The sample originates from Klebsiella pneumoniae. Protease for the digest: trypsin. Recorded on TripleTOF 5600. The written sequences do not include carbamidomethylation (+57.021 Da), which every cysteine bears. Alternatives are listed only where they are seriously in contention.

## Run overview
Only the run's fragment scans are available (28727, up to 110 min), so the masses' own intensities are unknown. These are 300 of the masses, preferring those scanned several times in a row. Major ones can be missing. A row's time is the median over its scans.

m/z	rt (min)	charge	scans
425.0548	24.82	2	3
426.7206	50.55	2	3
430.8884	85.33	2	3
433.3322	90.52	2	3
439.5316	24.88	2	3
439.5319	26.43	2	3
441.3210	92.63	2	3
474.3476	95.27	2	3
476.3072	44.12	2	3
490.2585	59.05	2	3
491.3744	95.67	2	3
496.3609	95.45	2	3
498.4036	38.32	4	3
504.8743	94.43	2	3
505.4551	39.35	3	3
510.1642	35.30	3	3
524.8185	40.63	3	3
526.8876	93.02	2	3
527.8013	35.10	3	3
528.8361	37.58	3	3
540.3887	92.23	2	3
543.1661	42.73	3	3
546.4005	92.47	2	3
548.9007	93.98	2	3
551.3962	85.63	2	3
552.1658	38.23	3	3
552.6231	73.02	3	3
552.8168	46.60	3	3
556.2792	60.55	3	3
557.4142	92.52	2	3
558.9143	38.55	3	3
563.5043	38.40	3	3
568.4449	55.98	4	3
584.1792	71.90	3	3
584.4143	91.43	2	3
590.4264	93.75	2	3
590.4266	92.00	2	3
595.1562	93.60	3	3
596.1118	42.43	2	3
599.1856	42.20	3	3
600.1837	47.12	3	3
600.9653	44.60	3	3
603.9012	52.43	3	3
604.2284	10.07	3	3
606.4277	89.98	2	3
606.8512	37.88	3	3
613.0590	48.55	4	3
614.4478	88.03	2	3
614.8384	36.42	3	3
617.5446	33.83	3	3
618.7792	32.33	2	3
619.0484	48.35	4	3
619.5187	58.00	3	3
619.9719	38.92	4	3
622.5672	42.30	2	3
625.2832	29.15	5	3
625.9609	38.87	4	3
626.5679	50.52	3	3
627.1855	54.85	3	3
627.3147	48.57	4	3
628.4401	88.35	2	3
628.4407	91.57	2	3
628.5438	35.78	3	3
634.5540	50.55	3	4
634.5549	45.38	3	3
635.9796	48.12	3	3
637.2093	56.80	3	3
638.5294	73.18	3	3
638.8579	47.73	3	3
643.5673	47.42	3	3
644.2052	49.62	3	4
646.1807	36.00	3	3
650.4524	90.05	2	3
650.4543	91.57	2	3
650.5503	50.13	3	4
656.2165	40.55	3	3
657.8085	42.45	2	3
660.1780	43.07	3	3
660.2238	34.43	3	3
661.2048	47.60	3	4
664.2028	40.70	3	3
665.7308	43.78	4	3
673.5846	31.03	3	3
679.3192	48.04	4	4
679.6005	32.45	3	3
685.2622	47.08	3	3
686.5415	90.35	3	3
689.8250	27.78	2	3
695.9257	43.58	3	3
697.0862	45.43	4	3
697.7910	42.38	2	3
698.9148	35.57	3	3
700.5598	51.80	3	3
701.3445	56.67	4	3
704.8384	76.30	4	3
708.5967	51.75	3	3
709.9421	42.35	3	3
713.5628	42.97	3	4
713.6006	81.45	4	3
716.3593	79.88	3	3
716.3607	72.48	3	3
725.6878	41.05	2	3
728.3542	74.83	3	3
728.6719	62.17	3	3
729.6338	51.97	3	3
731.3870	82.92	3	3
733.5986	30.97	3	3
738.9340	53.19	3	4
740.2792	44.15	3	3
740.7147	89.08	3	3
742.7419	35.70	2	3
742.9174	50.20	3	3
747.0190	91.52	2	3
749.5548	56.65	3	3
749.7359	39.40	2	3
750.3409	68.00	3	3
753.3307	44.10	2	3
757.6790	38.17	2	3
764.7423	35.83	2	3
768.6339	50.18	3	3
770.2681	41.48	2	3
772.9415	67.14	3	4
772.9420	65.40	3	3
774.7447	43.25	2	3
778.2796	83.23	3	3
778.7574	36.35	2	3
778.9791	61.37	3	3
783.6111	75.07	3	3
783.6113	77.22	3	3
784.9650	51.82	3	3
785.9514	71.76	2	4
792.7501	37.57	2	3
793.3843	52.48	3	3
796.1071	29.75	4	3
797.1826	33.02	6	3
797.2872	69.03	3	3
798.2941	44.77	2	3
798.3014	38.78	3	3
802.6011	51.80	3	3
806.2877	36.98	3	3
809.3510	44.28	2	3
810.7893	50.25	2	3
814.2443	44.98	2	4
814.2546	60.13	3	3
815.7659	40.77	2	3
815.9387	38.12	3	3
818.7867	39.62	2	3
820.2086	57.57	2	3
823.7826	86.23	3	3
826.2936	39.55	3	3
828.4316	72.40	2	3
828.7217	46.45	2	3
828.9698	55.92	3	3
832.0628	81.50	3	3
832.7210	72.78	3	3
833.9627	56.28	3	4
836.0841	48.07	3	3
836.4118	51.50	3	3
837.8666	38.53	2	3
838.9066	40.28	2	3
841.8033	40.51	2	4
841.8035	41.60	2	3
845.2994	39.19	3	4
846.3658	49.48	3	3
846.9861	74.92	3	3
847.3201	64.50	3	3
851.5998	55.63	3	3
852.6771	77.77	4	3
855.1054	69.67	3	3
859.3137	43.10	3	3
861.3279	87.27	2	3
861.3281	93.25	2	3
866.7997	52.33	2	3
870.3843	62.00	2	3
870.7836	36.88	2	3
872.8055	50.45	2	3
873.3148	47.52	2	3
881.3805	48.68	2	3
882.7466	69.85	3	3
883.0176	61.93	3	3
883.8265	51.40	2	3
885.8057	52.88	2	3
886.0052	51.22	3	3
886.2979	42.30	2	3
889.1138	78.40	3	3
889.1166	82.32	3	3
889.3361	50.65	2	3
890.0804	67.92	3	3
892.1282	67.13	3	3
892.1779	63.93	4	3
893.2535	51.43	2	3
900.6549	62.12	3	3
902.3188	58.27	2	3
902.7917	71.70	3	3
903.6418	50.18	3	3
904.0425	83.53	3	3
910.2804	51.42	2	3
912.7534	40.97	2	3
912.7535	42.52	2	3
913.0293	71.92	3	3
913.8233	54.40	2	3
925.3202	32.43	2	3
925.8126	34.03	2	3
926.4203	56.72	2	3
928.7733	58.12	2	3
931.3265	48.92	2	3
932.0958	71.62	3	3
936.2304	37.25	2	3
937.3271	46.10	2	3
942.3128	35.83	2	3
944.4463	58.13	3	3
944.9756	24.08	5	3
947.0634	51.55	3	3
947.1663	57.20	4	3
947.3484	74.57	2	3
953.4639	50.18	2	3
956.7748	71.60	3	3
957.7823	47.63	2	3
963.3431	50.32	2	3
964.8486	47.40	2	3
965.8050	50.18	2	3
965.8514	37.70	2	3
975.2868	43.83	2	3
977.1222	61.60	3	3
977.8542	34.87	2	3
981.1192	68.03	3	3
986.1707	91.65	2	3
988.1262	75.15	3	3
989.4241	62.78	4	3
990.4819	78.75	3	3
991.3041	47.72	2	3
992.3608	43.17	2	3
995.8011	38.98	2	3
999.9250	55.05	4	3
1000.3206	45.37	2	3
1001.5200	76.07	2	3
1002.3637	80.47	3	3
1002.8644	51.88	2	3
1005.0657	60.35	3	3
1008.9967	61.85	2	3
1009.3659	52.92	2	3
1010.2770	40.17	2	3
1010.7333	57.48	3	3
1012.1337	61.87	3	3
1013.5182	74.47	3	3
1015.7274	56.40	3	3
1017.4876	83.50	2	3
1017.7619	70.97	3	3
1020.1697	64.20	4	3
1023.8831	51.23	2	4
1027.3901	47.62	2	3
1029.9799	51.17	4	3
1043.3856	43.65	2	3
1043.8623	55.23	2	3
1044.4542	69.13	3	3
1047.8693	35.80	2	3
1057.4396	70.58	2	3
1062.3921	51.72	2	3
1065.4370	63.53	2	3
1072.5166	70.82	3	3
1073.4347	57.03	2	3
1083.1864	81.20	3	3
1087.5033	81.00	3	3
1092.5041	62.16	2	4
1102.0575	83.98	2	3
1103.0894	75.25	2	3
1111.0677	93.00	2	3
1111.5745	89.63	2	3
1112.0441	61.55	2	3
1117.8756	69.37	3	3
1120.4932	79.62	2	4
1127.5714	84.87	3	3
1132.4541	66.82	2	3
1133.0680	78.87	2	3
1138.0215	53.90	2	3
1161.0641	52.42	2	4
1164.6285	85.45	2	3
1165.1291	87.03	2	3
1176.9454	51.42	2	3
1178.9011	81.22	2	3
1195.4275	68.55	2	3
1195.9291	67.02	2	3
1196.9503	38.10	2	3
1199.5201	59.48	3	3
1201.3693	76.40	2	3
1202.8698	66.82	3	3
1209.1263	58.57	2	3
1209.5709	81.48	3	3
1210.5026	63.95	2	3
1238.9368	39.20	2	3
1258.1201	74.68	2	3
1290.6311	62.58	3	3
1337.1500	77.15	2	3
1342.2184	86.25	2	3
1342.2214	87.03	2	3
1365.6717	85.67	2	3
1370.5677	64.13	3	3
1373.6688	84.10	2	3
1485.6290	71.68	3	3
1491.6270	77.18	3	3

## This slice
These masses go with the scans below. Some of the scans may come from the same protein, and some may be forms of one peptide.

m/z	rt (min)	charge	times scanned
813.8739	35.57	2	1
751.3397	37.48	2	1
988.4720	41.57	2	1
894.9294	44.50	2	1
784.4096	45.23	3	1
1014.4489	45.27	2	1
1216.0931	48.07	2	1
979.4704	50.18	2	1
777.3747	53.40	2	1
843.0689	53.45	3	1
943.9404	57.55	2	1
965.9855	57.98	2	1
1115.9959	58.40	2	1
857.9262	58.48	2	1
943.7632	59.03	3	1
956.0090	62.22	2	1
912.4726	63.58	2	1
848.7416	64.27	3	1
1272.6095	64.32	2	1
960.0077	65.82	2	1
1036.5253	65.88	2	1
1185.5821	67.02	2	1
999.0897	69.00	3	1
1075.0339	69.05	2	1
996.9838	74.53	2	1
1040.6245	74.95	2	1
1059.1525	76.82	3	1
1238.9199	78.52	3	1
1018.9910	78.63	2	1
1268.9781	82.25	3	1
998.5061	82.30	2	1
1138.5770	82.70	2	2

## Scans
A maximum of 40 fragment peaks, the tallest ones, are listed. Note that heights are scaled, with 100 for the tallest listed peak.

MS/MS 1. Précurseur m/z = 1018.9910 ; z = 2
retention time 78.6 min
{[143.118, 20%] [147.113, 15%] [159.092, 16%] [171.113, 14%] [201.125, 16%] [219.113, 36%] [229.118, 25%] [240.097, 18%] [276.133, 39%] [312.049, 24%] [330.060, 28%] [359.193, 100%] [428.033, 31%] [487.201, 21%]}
Putative peptide: FAGIDVFDIEVDELDPDK
Estimated confidence: 60%
From: NADP-dependent malic enzyme (B5L96_12910, A0A422ZQ42), if the peptide is right
Assigned peaks:
143.118 internal GI-CO
147.113 y1
171.113 internal GI
201.125 internal ID-CO
219.113 b2
229.118 internal ID
276.133 b3
359.193 y3

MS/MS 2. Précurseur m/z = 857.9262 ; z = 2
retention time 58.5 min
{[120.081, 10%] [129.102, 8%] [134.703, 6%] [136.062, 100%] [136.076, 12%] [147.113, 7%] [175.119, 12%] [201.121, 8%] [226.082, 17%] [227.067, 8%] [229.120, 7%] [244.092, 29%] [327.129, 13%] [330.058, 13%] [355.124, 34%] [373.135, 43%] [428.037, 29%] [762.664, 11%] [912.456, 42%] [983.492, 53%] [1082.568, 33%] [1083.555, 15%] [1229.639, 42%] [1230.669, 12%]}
Putative peptide: ENEIFVAPNSLYYR
Estimated confidence: 99%
From: Glycosyl transferase family 1 domain-containing protein (Q5XL49)
Assigned peaks:
120.081 immonium F
136.076 immonium Y
175.119 y1
226.082 b2-H2O
227.067 b2-NH3
244.092 b2
355.124 b3-H2O
373.135 b3
912.456 y7
983.492 y8
1082.568 y9
1229.639 y10

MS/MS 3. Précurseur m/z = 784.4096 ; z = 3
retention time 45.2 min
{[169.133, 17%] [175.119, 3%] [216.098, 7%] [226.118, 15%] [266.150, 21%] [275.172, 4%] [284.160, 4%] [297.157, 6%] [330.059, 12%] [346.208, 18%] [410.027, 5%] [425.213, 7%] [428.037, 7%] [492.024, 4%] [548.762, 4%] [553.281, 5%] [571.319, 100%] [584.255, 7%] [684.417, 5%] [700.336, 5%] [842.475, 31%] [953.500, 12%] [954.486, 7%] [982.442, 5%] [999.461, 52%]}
Putative peptide: SQTVHFQGNPVSVQGTIPQAGAK
Estimated confidence: 90%
From: Thiol peroxidase (tpx, A0ABD7ULN0)
Assigned peaks:
216.098 b2
226.118 internal PQ
266.150 internal PVS-H2O
275.172 y3
284.160 internal PVS
297.157 internal PQA
346.208 y4
425.213 internal PQAGA
548.762 b10^2+
553.281 b5
571.319 y6
700.336 b6
842.475 y9
953.500 y10-NH3
982.442 b9-NH3
999.461 b9

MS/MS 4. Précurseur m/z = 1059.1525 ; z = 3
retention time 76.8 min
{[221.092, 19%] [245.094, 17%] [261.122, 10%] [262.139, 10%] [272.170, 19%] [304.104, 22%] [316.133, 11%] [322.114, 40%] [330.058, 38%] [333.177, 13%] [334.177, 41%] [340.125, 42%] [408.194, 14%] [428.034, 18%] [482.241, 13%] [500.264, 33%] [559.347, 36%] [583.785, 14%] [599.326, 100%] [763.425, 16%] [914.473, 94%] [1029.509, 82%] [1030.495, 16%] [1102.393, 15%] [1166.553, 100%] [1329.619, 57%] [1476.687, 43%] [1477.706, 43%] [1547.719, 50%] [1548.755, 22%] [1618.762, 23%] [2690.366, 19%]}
Putative peptide: DSHPMAVM[+15.9949]CGITGALAAFYHDSLDVNNPR
Estimated confidence: 65%
Competing matches: DSHPM[+15.9949]AVMCGITGALAAFYHDSLDVNNPR (confidence 25%)
The doubt is over which residue is modified.
From: Citrate synthase (gltA, A0A7X1HT02)
Assigned peaks for the leading candidate:
272.170 y2
322.114 b3-H2O
340.125 b3
500.264 y4
583.785 y10^2+
599.326 y5
914.473 y8
1029.509 y9
1102.393 b10
1166.553 y10
1329.619 y11
1476.687 y12
1547.719 y13
1618.762 y14

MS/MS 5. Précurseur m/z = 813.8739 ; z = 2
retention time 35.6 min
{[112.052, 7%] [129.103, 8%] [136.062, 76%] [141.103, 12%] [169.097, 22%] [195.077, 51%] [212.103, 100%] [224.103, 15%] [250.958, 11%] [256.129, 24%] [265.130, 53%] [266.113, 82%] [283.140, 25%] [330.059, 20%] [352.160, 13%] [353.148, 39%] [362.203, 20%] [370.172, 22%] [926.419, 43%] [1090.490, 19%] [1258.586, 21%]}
Putative peptide: NPASPAYGQYTDASGK
Estimated confidence: 90%
From: UPF0441 protein KPN78578_33850 (KPN78578_33850, A6TE25)
Assigned peaks:
129.103 y1-H2O
141.103 internal PA-CO
169.097 internal PA
195.077 b2-NH3
212.103 b2
256.129 internal PAS
265.130 b3-H2O
266.113 b3-NH3
283.140 b3
352.160 b4-H2O
353.148 b4-NH3
362.203 y4
370.172 b4
926.419 y9

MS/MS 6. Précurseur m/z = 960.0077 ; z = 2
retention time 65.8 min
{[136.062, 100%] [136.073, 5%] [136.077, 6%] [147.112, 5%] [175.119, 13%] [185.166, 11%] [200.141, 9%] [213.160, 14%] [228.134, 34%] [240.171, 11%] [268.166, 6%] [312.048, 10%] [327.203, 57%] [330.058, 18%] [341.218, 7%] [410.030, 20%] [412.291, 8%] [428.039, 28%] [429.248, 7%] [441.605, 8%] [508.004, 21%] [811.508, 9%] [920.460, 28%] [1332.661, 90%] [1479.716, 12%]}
Putative peptide: VLNIFPSIDTGVCAASVR
Estimated confidence: 90%
From: Thiol peroxidase (tpx, A0ABD7ULN0)
Assigned peaks:
175.119 y1
185.166 a2
200.141 internal LN-CO
213.160 b2
228.134 internal LN
327.203 b3
341.218 internal LNI
920.460 y9
1332.661 y13
1479.716 y14

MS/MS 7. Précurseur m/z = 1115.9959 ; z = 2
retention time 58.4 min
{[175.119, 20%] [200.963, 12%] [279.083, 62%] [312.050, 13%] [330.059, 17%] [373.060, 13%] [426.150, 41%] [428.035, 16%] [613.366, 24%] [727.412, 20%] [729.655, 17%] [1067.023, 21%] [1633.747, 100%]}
Putative peptide: M[+15.9949]MFATPCEEYEVNPVLER
Estimated confidence: 55%
Competing matches: MM[+15.9949]FATPCEEYEVNPVLER (confidence 35%)
The doubt is over which residue is modified.
From: Citrate synthase (gltA, A0A7X1HT02)
Assigned peaks for the leading candidate:
175.119 y1
279.083 b2
426.150 b3
613.366 y5
727.412 y6
1633.747 y13

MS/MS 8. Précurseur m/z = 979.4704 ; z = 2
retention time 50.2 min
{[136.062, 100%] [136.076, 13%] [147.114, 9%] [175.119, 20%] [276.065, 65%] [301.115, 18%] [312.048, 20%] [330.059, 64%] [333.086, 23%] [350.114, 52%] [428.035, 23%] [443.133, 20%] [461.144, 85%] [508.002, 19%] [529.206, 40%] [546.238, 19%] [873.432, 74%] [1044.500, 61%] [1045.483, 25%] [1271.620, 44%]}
Putative peptide: CDGQIINIGNPDNEASIK
Estimated confidence: 90%
From: Bifunctional polymyxin resistance protein ArnA (arnA, A6TF98)
Assigned peaks:
147.114 y1
276.065 b2
301.115 internal DGQ
333.086 b3
443.133 b4-H2O
461.144 b4
873.432 y8
1044.500 y10
1271.620 y12

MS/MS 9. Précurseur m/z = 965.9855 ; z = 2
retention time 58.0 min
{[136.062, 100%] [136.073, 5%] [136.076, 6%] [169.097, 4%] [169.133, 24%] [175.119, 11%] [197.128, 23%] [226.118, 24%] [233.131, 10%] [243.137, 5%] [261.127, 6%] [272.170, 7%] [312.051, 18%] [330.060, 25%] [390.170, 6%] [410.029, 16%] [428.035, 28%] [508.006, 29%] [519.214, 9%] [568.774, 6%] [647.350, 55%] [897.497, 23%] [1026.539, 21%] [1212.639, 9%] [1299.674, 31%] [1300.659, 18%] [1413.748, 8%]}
Putative peptide: M[+15.9949]LEEISSVEHIPEFVR
Estimated confidence: 99%
From: Citrate synthase (gltA, A0A7X1HT02)
Assigned peaks:
175.119 y1
197.128 b2-CH4SO
233.131 a2
261.127 b2
390.170 b3
519.214 b4
647.350 y5
897.497 y7
1026.539 y8
1212.639 y10
1299.674 y11

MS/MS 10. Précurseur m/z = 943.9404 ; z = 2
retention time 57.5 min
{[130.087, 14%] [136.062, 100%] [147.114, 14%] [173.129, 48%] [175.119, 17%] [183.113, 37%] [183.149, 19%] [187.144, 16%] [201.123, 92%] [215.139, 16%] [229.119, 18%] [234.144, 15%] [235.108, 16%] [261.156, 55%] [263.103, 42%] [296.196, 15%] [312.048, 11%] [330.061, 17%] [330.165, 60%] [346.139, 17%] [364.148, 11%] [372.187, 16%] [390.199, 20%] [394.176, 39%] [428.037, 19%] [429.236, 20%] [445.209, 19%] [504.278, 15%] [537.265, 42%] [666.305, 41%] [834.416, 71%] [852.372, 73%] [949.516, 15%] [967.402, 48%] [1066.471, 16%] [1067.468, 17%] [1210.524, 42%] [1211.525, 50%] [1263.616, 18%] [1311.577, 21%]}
Putative peptide: VTIDFTGSVDGEEFEGGK
Estimated confidence: 99%
From: Trigger factor (tig, A6T5H9)
Assigned peaks:
130.087 y1-NH3
147.114 y1
173.129 a2
183.113 b2-H2O
187.144 internal TI-CO
201.123 b2
215.139 internal TI
229.119 internal ID
235.108 internal DF-CO
261.156 y3
263.103 internal DF
296.196 b3-H2O
330.165 internal TID
346.139 internal DFT-H2O
364.148 internal DFT
372.187 y4-H2O
390.199 y4
429.236 b4
537.265 y5
666.305 y6
852.372 y8
967.402 y9
1066.471 y10
1067.468 y10 13C
1210.524 y12
1211.525 y12 13C
1311.577 y13

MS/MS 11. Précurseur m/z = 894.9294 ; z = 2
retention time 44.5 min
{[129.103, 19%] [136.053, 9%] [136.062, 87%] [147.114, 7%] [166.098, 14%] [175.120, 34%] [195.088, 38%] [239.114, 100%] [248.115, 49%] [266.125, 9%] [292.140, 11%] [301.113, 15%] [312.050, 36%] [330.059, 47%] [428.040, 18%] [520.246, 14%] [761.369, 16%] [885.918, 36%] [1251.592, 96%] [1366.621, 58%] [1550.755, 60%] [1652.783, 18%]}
Putative peptide: HTAIDGGTFQNEITER
Estimated confidence: 90%
From: Alkyl hydroperoxide reductase subunit F (ahpF, A0A377UZ62)
Assigned peaks:
175.120 y1
239.114 b2
292.140 b3-H2O
520.246 b5-H2O
761.369 y6
885.918 parent-H2O^2+
1251.592 y11
1366.621 y12
1550.755 y14

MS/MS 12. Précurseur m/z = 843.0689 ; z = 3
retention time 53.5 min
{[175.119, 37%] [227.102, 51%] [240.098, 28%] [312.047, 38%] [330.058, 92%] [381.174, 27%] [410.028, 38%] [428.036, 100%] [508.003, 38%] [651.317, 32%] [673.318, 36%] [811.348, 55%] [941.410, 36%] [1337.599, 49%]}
Putative peptide: LYQQLLQDSTPEATQCSQFNR
Estimated confidence: 90%
From: Pullulanase (B5L96_07690, A0A422ZEQ4)
Assigned peaks:
175.119 y1
651.317 y5
811.348 y6
941.410 y16^2+
1337.599 y11

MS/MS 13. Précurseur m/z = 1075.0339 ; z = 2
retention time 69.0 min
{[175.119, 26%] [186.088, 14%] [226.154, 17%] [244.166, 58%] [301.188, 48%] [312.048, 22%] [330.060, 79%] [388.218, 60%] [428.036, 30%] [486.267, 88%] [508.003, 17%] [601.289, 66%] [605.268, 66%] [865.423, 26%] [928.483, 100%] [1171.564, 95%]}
Putative peptide: RTLDDVIDGADIFLGCSGPK
Estimated confidence: 90%
From: NADP-dependent malic enzyme (B5L96_12910, A0A422ZQ42)
Assigned peaks:
226.154 y2-H2O
244.166 y2
301.188 y3
388.218 y4
486.267 b4
601.289 b5
605.268 y6
865.423 y8
928.483 b8
1171.564 b11

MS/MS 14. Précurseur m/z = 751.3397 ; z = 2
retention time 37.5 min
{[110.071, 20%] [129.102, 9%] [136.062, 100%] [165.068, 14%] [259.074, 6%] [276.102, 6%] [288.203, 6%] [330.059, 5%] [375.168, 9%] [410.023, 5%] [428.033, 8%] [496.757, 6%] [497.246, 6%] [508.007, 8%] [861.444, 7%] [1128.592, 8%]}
Putative peptide: M[+15.9949]QVS[+79.9663]VETTQGLGR
Estimated confidence: 85%
From: Trigger factor (tig, A6T5H9)
Assigned peaks:
259.074 b2-NH3
276.102 b2
375.168 b3
861.444 y8
1128.592 y11-H3PO4

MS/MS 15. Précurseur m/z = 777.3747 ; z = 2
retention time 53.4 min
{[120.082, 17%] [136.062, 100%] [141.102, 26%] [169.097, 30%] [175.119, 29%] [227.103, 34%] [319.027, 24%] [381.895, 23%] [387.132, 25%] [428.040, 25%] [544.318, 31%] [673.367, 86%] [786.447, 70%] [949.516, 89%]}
Putative peptide: APECFYIEQQLR
Estimated confidence: 99%
From: NADP-dependent malic enzyme (B5L96_12910, A0A422ZQ42)
Assigned peaks:
120.082 immonium F
141.102 a2
169.097 b2
175.119 y1
227.103 internal PE
387.132 internal PEC
544.318 y4
673.367 y5
786.447 y6
949.516 y7

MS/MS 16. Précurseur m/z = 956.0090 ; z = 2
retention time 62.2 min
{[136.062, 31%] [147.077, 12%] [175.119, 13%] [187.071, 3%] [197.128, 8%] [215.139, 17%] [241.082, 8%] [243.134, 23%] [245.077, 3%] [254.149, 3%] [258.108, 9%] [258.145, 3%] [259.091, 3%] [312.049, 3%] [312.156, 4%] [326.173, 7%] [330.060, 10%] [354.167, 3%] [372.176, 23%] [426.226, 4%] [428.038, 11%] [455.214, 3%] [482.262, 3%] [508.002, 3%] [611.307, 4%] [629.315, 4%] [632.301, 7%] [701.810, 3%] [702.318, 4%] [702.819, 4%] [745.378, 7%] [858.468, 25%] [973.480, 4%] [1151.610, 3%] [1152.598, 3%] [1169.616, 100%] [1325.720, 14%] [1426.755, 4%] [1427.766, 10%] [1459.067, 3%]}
Putative peptide: IEELTGVPVDIISTGPDR
Estimated confidence: 99%
From: Adenylosuccinate synthetase (purA, A6TH93)
Assigned peaks:
175.119 y1
197.128 internal VP
215.139 a2
241.082 internal EE-H2O
243.134 b2
254.149 internal GVP
258.145 internal TGV
259.091 internal EE
312.156 internal PVD
354.167 b3-H2O
372.176 b3
632.301 y6
745.378 y7
858.468 y8
1151.610 y11-H2O
1152.598 y11-NH3
1169.616 y11
1426.755 y14

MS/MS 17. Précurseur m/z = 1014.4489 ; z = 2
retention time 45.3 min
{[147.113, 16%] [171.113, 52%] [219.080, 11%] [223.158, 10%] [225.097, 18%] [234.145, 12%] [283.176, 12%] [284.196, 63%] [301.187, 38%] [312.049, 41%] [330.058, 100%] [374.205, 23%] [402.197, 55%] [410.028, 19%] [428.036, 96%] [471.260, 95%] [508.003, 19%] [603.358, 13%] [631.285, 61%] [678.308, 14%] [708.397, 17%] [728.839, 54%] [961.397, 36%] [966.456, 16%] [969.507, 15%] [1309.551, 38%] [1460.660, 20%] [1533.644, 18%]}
Putative peptide: VALLSHSNFGSADCPS[+79.9663]ASK
Estimated confidence: 85%
Competing matches: VALLSHSNFGSADCPSAS[+79.9663]K (confidence 10%)
The doubt is over which residue is modified.
From: NADP-dependent malic enzyme (B5L96_12910, A0A422ZQ42)
Assigned peaks for the leading candidate:
147.113 y1
171.113 b2
225.097 internal SH
234.145 y2
284.196 b3
374.205 y4-H3PO4
471.260 y5-H3PO4
603.358 b6-H2O
631.285 y6-H3PO4
708.397 b7
961.397 y10-H3PO4
969.507 b9
1309.551 y13-H3PO4
1533.644 y15-H3PO4

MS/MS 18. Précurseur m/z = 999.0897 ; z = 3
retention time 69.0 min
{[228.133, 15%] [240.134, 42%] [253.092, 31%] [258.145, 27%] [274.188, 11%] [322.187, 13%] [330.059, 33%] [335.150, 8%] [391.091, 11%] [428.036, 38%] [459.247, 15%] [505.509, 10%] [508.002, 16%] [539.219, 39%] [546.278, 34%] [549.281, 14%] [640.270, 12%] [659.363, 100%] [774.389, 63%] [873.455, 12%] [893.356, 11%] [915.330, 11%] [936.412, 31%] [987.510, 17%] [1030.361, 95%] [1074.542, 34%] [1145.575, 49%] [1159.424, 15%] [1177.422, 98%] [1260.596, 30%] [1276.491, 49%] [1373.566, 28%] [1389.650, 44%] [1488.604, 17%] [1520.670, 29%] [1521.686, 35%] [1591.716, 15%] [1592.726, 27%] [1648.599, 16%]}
Putative peptide: HDGSAATCDDFVQAMEDASNVDLSHFR
Estimated confidence: 99%
From: Aminopeptidase N (pepN, A0ABD7NIW8)
Assigned peaks:
228.133 internal VQ
253.092 b2
322.187 y2
391.091 internal CDD
459.247 y3
539.219 b6
546.278 y4
640.270 b7
659.363 y5
774.389 y6
873.455 y7
915.330 b9
987.510 y8
1030.361 b10
1074.542 y9
1145.575 y10
1159.424 b11-H2O
1177.422 b11
1260.596 y11
1276.491 b12
1389.650 y12
1520.670 y13
1591.716 y14
1592.726 y14 13C

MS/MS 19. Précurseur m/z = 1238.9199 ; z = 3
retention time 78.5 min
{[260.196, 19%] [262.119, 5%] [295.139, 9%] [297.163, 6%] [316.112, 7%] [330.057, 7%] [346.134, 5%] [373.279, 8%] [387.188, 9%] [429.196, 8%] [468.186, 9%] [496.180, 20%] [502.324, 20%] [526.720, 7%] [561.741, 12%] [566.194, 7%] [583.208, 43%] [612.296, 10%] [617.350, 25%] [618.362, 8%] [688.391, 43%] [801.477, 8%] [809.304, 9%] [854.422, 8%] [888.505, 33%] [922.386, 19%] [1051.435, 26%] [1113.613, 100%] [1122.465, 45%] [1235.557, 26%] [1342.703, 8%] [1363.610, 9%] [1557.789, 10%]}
Putative peptide: DENHSPELEALQTGLN[+0.9840]GGFFNTNDPQSLADEILK
Estimated confidence: 75%
Competing matches: DENHSPELEALQTGLNGGFFNTNDPQSLADEILK at M+1 (confidence 10%)
The extra dalton could be deamidation or an isotope peak.
From: Glycosyl transferase family 1 domain-containing protein (Q5XL49)
Assigned peaks for the leading candidate:
260.196 y2
262.119 internal FN
316.112 internal ADE
373.279 y3
387.188 internal TGLN[+0.9840]
429.196 internal LADE
468.186 a4
496.180 b4
502.324 y4
561.741 b10^2+
566.194 b5-NH3
583.208 b5
612.296 internal PQSLAD
617.350 y5
688.391 y6
801.477 y7
809.304 b7
888.505 y8
922.386 b8
1051.435 b9
1113.613 y10
1122.465 b10
1235.557 b11
1342.703 y12
1363.610 b12
1557.789 y14

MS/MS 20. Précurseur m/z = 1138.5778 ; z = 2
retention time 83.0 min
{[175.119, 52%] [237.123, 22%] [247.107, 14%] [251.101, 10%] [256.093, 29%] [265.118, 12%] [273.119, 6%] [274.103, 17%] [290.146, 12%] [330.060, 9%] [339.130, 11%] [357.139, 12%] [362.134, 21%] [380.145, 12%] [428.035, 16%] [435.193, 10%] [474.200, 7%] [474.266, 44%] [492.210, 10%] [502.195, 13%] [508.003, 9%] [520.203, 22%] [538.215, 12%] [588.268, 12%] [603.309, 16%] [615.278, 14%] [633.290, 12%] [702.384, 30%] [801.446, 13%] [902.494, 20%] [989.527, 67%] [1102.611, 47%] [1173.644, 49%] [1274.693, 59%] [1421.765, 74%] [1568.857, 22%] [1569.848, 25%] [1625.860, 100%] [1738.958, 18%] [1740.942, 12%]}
Putative peptide: GTDYTIGFFTALSTVVEAIDR
Estimated confidence: 99%
From: ATP-dependent 6-phosphofructokinase (pfkA, A6TGB8)
Assigned peaks:
175.119 y1
237.123 internal YT-CO
247.107 internal YT-H2O
256.093 b3-H2O
265.118 internal YT
273.119 y2-NH3
274.103 b3
290.146 y2
362.134 internal TDY-H2O
380.145 internal TDY
474.266 y4
520.203 b5-H2O
538.215 b5
603.309 y5
633.290 b6-H2O
702.384 y6
801.446 y7
902.494 y8
989.527 y9
1102.611 y10
1173.644 y11
1274.693 y12
1421.765 y13
1625.860 y15
1738.958 y16

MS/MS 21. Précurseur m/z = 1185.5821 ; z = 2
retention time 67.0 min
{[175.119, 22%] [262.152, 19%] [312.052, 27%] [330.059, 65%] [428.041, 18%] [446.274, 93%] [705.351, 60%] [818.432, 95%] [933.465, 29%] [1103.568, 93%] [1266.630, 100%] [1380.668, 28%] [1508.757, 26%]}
Putative peptide: LLQDDNYEIYGLDIGSDAISR
Estimated confidence: 90%
From: Bifunctional polymyxin resistance protein ArnA (arnA, A6TF98)
Assigned peaks:
175.119 y1
262.152 y2
446.274 y4
705.351 y7
818.432 y8
933.465 y9
1103.568 y11
1266.630 y12
1508.757 y14

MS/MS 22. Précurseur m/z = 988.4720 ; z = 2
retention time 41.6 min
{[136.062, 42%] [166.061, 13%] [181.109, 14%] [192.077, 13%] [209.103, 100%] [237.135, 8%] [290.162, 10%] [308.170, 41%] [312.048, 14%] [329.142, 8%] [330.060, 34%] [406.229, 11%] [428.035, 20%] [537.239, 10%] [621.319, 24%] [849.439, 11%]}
Putative peptide: AHVNDYNVDVIDSQSATK
Estimated confidence: 90%
From: Alkyl hydroperoxide reductase subunit F (ahpF, A0A377UZ62)
Assigned peaks:
181.109 a2
209.103 b2
237.135 internal HV
290.162 b3-H2O
308.170 b3
406.229 y4
537.239 b5
621.319 y6
849.439 y8

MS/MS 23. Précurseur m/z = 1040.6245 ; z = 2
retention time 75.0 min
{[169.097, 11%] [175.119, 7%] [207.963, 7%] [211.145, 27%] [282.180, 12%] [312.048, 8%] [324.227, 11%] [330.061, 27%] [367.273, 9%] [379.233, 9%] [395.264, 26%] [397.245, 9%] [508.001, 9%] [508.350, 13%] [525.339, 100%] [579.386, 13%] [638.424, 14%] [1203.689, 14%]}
Putative peptide: APLILALANPEPEILPPLAK
Estimated confidence: 90%
From: NADP-dependent malic enzyme (B5L96_12910, A0A422ZQ42)
Assigned peaks:
169.097 b2
211.145 internal PL
282.180 b3
324.227 internal PLI
367.273 a4
379.233 internal PPLA
395.264 b4
508.350 b5
525.339 y5
579.386 b6
638.424 y6
1203.689 y11

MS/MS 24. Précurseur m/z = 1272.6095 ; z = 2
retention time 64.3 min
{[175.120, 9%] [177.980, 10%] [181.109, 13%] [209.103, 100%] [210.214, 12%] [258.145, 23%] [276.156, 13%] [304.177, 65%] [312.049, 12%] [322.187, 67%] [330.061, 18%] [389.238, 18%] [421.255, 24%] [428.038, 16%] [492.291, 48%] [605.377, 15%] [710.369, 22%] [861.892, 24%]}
Putative peptide: HAIVAITEHMCDVDELASYIEK
Estimated confidence: 90%
From: ATP-dependent 6-phosphofructokinase (pfkA, A6TGB8)
Assigned peaks:
181.109 a2
209.103 b2
258.145 y2-H2O
276.156 y2
304.177 b3-H2O
322.187 b3
389.238 y3
421.255 b4
492.291 b5
605.377 b6
710.369 y6

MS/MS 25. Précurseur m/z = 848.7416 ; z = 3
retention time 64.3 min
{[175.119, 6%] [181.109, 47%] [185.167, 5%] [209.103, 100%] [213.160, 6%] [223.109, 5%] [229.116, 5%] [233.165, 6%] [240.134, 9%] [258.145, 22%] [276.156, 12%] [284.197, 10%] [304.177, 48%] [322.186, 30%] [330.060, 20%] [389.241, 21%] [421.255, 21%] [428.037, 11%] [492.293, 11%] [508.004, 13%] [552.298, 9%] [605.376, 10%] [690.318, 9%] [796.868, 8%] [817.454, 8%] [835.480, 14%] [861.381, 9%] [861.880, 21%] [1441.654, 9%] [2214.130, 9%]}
Same neutral mass as scan 24, at another charge and at about the same time. Recurring here: that scan's b2, b3, b4, b5, b6, y2 and y3.
Putative peptide: HAIVAITEHMCDVDELASYIEK
Estimated confidence: 99%
From: ATP-dependent 6-phosphofructokinase (pfkA, A6TGB8)
Assigned peaks:
181.109 a2
185.167 internal IV-CO
209.103 b2
213.160 internal IV
258.145 y2-H2O
276.156 y2
284.197 internal AIV
304.177 b3-H2O
322.186 b3
389.241 y3
421.255 b4
492.293 b5
552.298 y4
605.376 b6
796.868 b14^2+
817.454 b8-H2O
861.381 b15^2+
1441.654 y12

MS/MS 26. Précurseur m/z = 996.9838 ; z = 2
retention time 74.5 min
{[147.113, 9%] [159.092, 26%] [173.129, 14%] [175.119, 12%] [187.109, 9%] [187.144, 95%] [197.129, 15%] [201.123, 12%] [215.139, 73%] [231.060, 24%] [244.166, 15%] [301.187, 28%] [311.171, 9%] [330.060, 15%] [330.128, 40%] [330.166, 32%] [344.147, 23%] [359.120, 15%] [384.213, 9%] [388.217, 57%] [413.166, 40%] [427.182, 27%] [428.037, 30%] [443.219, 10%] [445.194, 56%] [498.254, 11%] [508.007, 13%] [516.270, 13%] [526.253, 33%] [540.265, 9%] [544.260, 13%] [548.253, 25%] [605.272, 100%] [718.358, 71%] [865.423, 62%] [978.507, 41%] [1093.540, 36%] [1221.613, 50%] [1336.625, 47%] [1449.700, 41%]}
Against scan 13, this peptide measures about 156.10 Da lighter. Recurring here: that scan's y2, y3, y4, y6 and y8. Shifted by that mass: that scan's b4 to 330.166 (b3 here), b5 to 445.194 (b4 here).
Putative peptide: TLDDVIDGADIFLGCSGPK
Estimated confidence: 99%
From: NADP-dependent malic enzyme (B5L96_12910, A0A422ZQ42)
Assigned peaks:
147.113 y1
187.144 a2
197.129 b2-H2O
215.139 b2
231.060 internal DD
244.166 y2
301.187 y3
330.128 internal DDV
330.166 b3
344.147 internal LDD
359.120 internal DGAD
388.217 y4
427.182 b4-H2O
445.194 b4
516.270 a5
526.253 b5-H2O
544.260 b5
548.253 y5
605.272 y6
718.358 y7
865.423 y8
978.507 y9
1093.540 y10
1336.625 y13
1449.700 y14

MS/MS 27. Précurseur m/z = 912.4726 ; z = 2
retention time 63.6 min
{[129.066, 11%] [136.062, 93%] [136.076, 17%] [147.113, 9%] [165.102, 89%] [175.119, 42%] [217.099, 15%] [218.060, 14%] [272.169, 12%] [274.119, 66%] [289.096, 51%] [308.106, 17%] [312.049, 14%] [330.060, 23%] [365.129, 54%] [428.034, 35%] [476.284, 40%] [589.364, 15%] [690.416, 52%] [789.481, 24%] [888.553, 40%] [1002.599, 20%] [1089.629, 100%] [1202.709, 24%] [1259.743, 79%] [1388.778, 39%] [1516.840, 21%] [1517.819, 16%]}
Putative peptide: FCGAEGLSNVVTLSTLR
Estimated confidence: 99%
From: Thiol peroxidase (tpx, A0ABD7ULN0)
Assigned peaks:
129.066 internal GA
175.119 y1
218.060 internal CG
289.096 internal CGA
308.106 b2
365.129 b3
476.284 y4
589.364 y5
690.416 y6
789.481 y7
888.553 y8
1002.599 y9
1089.629 y10
1202.709 y11
1259.743 y12
1388.778 y13
1516.840 y15

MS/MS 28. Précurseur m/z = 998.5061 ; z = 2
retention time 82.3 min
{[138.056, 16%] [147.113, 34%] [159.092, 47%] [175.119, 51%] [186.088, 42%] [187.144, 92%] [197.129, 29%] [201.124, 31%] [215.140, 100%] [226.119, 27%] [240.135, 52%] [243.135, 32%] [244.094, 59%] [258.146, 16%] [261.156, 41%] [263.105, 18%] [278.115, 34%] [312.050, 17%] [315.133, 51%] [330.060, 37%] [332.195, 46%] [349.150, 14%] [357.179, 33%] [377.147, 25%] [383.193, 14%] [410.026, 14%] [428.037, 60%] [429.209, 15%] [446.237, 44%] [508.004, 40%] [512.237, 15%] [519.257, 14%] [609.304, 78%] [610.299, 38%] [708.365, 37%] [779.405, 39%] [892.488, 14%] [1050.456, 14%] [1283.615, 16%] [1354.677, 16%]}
Putative peptide: TLANELADEFLAVYNANK
Estimated confidence: 99%
From: Aminopeptidase N (pepN, A0ABD7NIW8)
Assigned peaks:
147.113 y1
186.088 internal AN
187.144 a2
197.129 b2-H2O
215.140 b2
243.135 internal EL
244.094 internal NE
261.156 y2
278.115 internal YN
315.133 internal ANE
332.195 y3
349.150 internal YNA
357.179 internal NEL
383.193 b4-NH3
429.209 y4-NH3
446.237 y4
512.237 b5-NH3
609.304 y5
708.365 y6
779.405 y7
892.488 y8
1283.615 y11
1354.677 y12

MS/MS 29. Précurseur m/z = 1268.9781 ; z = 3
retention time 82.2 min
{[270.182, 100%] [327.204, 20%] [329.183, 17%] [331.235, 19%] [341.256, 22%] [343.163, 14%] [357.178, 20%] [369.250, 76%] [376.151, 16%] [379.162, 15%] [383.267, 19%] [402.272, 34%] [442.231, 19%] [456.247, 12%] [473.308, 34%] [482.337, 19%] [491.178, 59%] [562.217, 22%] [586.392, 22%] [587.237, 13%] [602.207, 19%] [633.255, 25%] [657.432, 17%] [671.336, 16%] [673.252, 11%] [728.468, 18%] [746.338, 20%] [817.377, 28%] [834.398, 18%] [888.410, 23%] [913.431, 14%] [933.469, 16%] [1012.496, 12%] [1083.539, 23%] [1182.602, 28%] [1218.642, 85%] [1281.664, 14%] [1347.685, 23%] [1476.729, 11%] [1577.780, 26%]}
Putative peptide: AVVVIDENDQVVYSQLVNEITEEPDYDAALAALKA
Estimated confidence: 90%
From: Thiol peroxidase (tpx, A0ABD7ULN0)
Assigned peaks:
270.182 b3
327.204 internal QVV
329.183 internal SQL
331.235 y3
341.256 a4
343.163 internal DQV
357.178 internal NEI
369.250 b4
376.151 internal PDY
379.162 internal YSQ
402.272 y4
442.231 internal DQVV
456.247 internal LVNE
473.308 y5
482.337 b5
491.178 internal PDYD
562.217 internal PDYDA
586.392 y6
633.255 internal PDYDAA
657.432 y7
728.468 y8
1083.539 b10
1182.602 b11
1218.642 y12
1281.664 b12
1347.685 y13
1476.729 y14
1577.780 y15

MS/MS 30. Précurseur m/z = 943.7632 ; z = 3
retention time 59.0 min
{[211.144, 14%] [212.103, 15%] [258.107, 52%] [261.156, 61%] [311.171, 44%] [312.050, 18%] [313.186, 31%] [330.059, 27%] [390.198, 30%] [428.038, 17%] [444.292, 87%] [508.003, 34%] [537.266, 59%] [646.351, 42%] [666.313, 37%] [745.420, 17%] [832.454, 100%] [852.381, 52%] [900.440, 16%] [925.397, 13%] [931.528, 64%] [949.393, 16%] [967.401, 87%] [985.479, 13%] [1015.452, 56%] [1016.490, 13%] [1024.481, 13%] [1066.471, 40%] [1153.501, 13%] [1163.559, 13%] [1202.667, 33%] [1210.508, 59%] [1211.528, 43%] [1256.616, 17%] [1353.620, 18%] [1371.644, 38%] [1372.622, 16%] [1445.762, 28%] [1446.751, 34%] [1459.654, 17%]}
Relative to scan 10, the neutral mass is about 942.40 Da heavier. Recurring here: that scan's y3, y4, y5, y6, y8, y9, y10 and y12. Moved by the same mass: that scan's b4 to 1371.644 (b13 here).
Putative peptide: EGAVDAEDRVTIDFTGSVDGEEFEGGK
Estimated confidence: 90%
From: Trigger factor (tig, A6T5H9)
Assigned peaks:
258.107 b3
261.156 y3
390.198 y4
537.266 y5
666.313 y6
852.381 y8
925.397 b9-H2O
949.393 y9-H2O
967.401 y9
1024.481 b10-H2O
1066.471 y10
1153.501 y11
1210.508 y12
1211.528 b23-H2O^2+
1256.616 b12
1353.620 b13-H2O
1371.644 b13

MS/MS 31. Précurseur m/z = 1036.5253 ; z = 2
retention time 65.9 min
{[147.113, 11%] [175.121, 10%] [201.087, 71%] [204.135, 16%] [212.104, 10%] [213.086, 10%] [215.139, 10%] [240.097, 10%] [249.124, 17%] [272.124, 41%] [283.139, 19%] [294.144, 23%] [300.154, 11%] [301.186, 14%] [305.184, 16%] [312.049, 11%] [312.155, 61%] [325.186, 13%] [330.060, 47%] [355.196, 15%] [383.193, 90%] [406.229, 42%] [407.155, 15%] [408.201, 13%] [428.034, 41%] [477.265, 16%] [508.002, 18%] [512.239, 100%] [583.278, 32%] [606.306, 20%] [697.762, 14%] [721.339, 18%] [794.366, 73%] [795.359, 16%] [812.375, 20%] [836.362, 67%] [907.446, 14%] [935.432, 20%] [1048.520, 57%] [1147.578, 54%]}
Putative peptide: [-17.0265]-QTVAEAQTLVLVDDEATTGK
Estimated confidence: 99%
From: Protein of uncharacterized function (DUF3706) (NCTC5051_05651, A0A377ZS33)
Assigned peaks:
147.113 y1
201.087 internal AE
204.135 y2
213.086 b2
215.139 internal TL
272.124 internal AEA
294.144 b3-H2O
300.154 internal VAE
305.184 y3
312.155 b3
355.196 a4
383.193 b4
406.229 y4
477.265 y5
512.239 b5
583.278 b6
606.306 y6
721.339 y7
794.366 b8-H2O
795.359 b8-NH3
812.375 b8
836.362 y8
907.446 b9-H2O
935.432 y9
1048.520 y10
1147.578 y11

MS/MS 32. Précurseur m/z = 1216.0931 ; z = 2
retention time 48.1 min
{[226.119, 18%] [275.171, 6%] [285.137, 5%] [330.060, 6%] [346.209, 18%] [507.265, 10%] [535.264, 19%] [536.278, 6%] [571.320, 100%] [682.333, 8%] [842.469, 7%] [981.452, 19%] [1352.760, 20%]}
Against scan 3, the neutral mass is about 79.96 Da heavier. Shared peaks include that scan's y3, y4, y6 and y9.
Putative peptide: S[+79.9663]QTVHFQGNPVSVQGTIPQAGAK
Estimated confidence: 55%
Competing matches: SQT[+79.9663]VHFQGNPVSVQGTIPQAGAK (confidence 35%)
The doubt is over which residue is modified.
From: Thiol peroxidase (tpx, A0ABD7ULN0)
Assigned peaks for the leading candidate:
226.119 internal PQ
275.171 y3
285.137 internal HF
346.209 y4
535.264 b5-H3PO4
571.320 y6
682.333 b6-H3PO4
842.469 y9
981.452 b9-H3PO4
1352.760 y14

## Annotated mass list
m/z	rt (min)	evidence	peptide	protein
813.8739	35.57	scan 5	NPASPAYGQYTDASGK	KPN78578_33850
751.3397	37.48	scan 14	M[+15.9949]QVS[+79.9663]VETTQGLGR	tig
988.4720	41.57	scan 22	AHVNDYNVDVIDSQSATK	ahpF
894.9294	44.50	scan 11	HTAIDGGTFQNEITER	ahpF
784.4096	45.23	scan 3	SQTVHFQGNPVSVQGTIPQAGAK	tpx
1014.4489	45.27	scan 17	VALLSHSNFGSADCPS[+79.9663]ASK (site uncertain)	NADP-dependent malic enzyme (A0A422ZQ42)
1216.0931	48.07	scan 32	S[+79.9663]QTVHFQGNPVSVQGTIPQAGAK (site uncertain)	tpx
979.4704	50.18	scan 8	CDGQIINIGNPDNEASIK	arnA
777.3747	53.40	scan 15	APECFYIEQQLR	NADP-dependent malic enzyme (A0A422ZQ42)
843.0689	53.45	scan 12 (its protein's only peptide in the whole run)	LYQQLLQDSTPEATQCSQFNR	Pullulanase (A0A422ZEQ4) (rests on one peptide)
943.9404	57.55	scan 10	VTIDFTGSVDGEEFEGGK	tig
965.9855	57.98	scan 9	M[+15.9949]LEEISSVEHIPEFVR	gltA
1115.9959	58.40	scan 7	M[+15.9949]MFATPCEEYEVNPVLER (site uncertain)	gltA
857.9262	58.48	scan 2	ENEIFVAPNSLYYR	Glycosyl transferase family 1 domain-containing protein (Q5XL49)
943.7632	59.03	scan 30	EGAVDAEDRVTIDFTGSVDGEEFEGGK	tig
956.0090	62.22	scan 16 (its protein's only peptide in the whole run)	IEELTGVPVDIISTGPDR	purA (rests on one peptide)
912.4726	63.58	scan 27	FCGAEGLSNVVTLSTLR	tpx
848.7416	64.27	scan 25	HAIVAITEHMCDVDELASYIEK	pfkA
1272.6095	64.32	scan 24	HAIVAITEHMCDVDELASYIEK	pfkA
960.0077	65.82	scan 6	VLNIFPSIDTGVCAASVR	tpx
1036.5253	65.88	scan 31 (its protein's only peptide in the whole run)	[-17.0265]-QTVAEAQTLVLVDDEATTGK	Protein of uncharacterized function (DUF3706) (A0A377ZS33) (rests on one peptide)
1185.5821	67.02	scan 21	LLQDDNYEIYGLDIGSDAISR	arnA
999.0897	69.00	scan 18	HDGSAATCDDFVQAMEDASNVDLSHFR	pepN
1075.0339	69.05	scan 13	RTLDDVIDGADIFLGCSGPK	NADP-dependent malic enzyme (A0A422ZQ42)
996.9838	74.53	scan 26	TLDDVIDGADIFLGCSGPK	NADP-dependent malic enzyme (A0A422ZQ42)
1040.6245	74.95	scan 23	APLILALANPEPEILPPLAK	NADP-dependent malic enzyme (A0A422ZQ42)
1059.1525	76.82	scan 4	DSHPMAVM[+15.9949]CGITGALAAFYHDSLDVNNPR (site uncertain)	gltA
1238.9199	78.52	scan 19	DENHSPELEALQTGLN[+0.9840]GGFFNTNDPQSLADEILK (uncertain)	Glycosyl transferase family 1 domain-containing protein (Q5XL49)
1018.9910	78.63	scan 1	FAGIDVFDIEVDELDPDK (uncertain)	NADP-dependent malic enzyme (A0A422ZQ42), if the peptide is right
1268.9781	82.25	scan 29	AVVVIDENDQVVYSQLVNEITEEPDYDAALAALKA	tpx
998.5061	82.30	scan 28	TLANELADEFLAVYNANK	pepN
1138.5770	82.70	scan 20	GTDYTIGFFTALSTVVEAIDR	pfkA

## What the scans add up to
- Scans 2 and 19: 2 peptides of Glycosyl transferase family 1 domain-containing protein (Q5XL49). These scans cover residues 163-176 and 293-326 of its 366 residues.
- Scans 3, 6, 27, 29 and 32: 4 peptides of Thiol peroxidase (tpx, A0ABD7ULN0). These scans cover residues 2-24, 49-66, 94-110 and 134-168 of its 168 residues.
- Scans 4, 7 and 9: 3 peptides of Citrate synthase (gltA, A0A7X1HT02). These scans cover residues 128-156, 201-218 and 275-290 of its 427 residues.
- Scans 8 and 21: 2 peptides of Bifunctional polymyxin resistance protein ArnA (arnA, A6TF98). These scans cover residues 335-355 and 558-575 of its 661 residues.
- Scans 10, 14 and 30: 3 peptides of Trigger factor (tig, A6T5H9). These scans cover residues 1-13 and 155-181 of its 432 residues.
- Scans 11 and 22: 2 peptides of Alkyl hydroperoxide reductase subunit F (ahpF, A0A377UZ62). These scans cover residues 151-166 and 275-292 of its 537 residues.
- Scans 13, 15, 17, 23 and 26: 5 peptides of NADP-dependent malic enzyme (B5L96_12910, A0A422ZQ42). These scans cover residues 140-151, 248-267, 280-299 and 629-647 of its 759 residues. Scan 1 may belong here too.
- Scans 18 and 28: 2 peptides of Aminopeptidase N (pepN, A0ABD7NIW8). These scans cover residues 412-438 and 648-665 of its 871 residues.
- Scans 20, 24 and 25: 2 peptides of ATP-dependent 6-phosphofructokinase (pfkA, A6TGB8). These scans cover residues 133-153 and 216-237 of its 320 residues.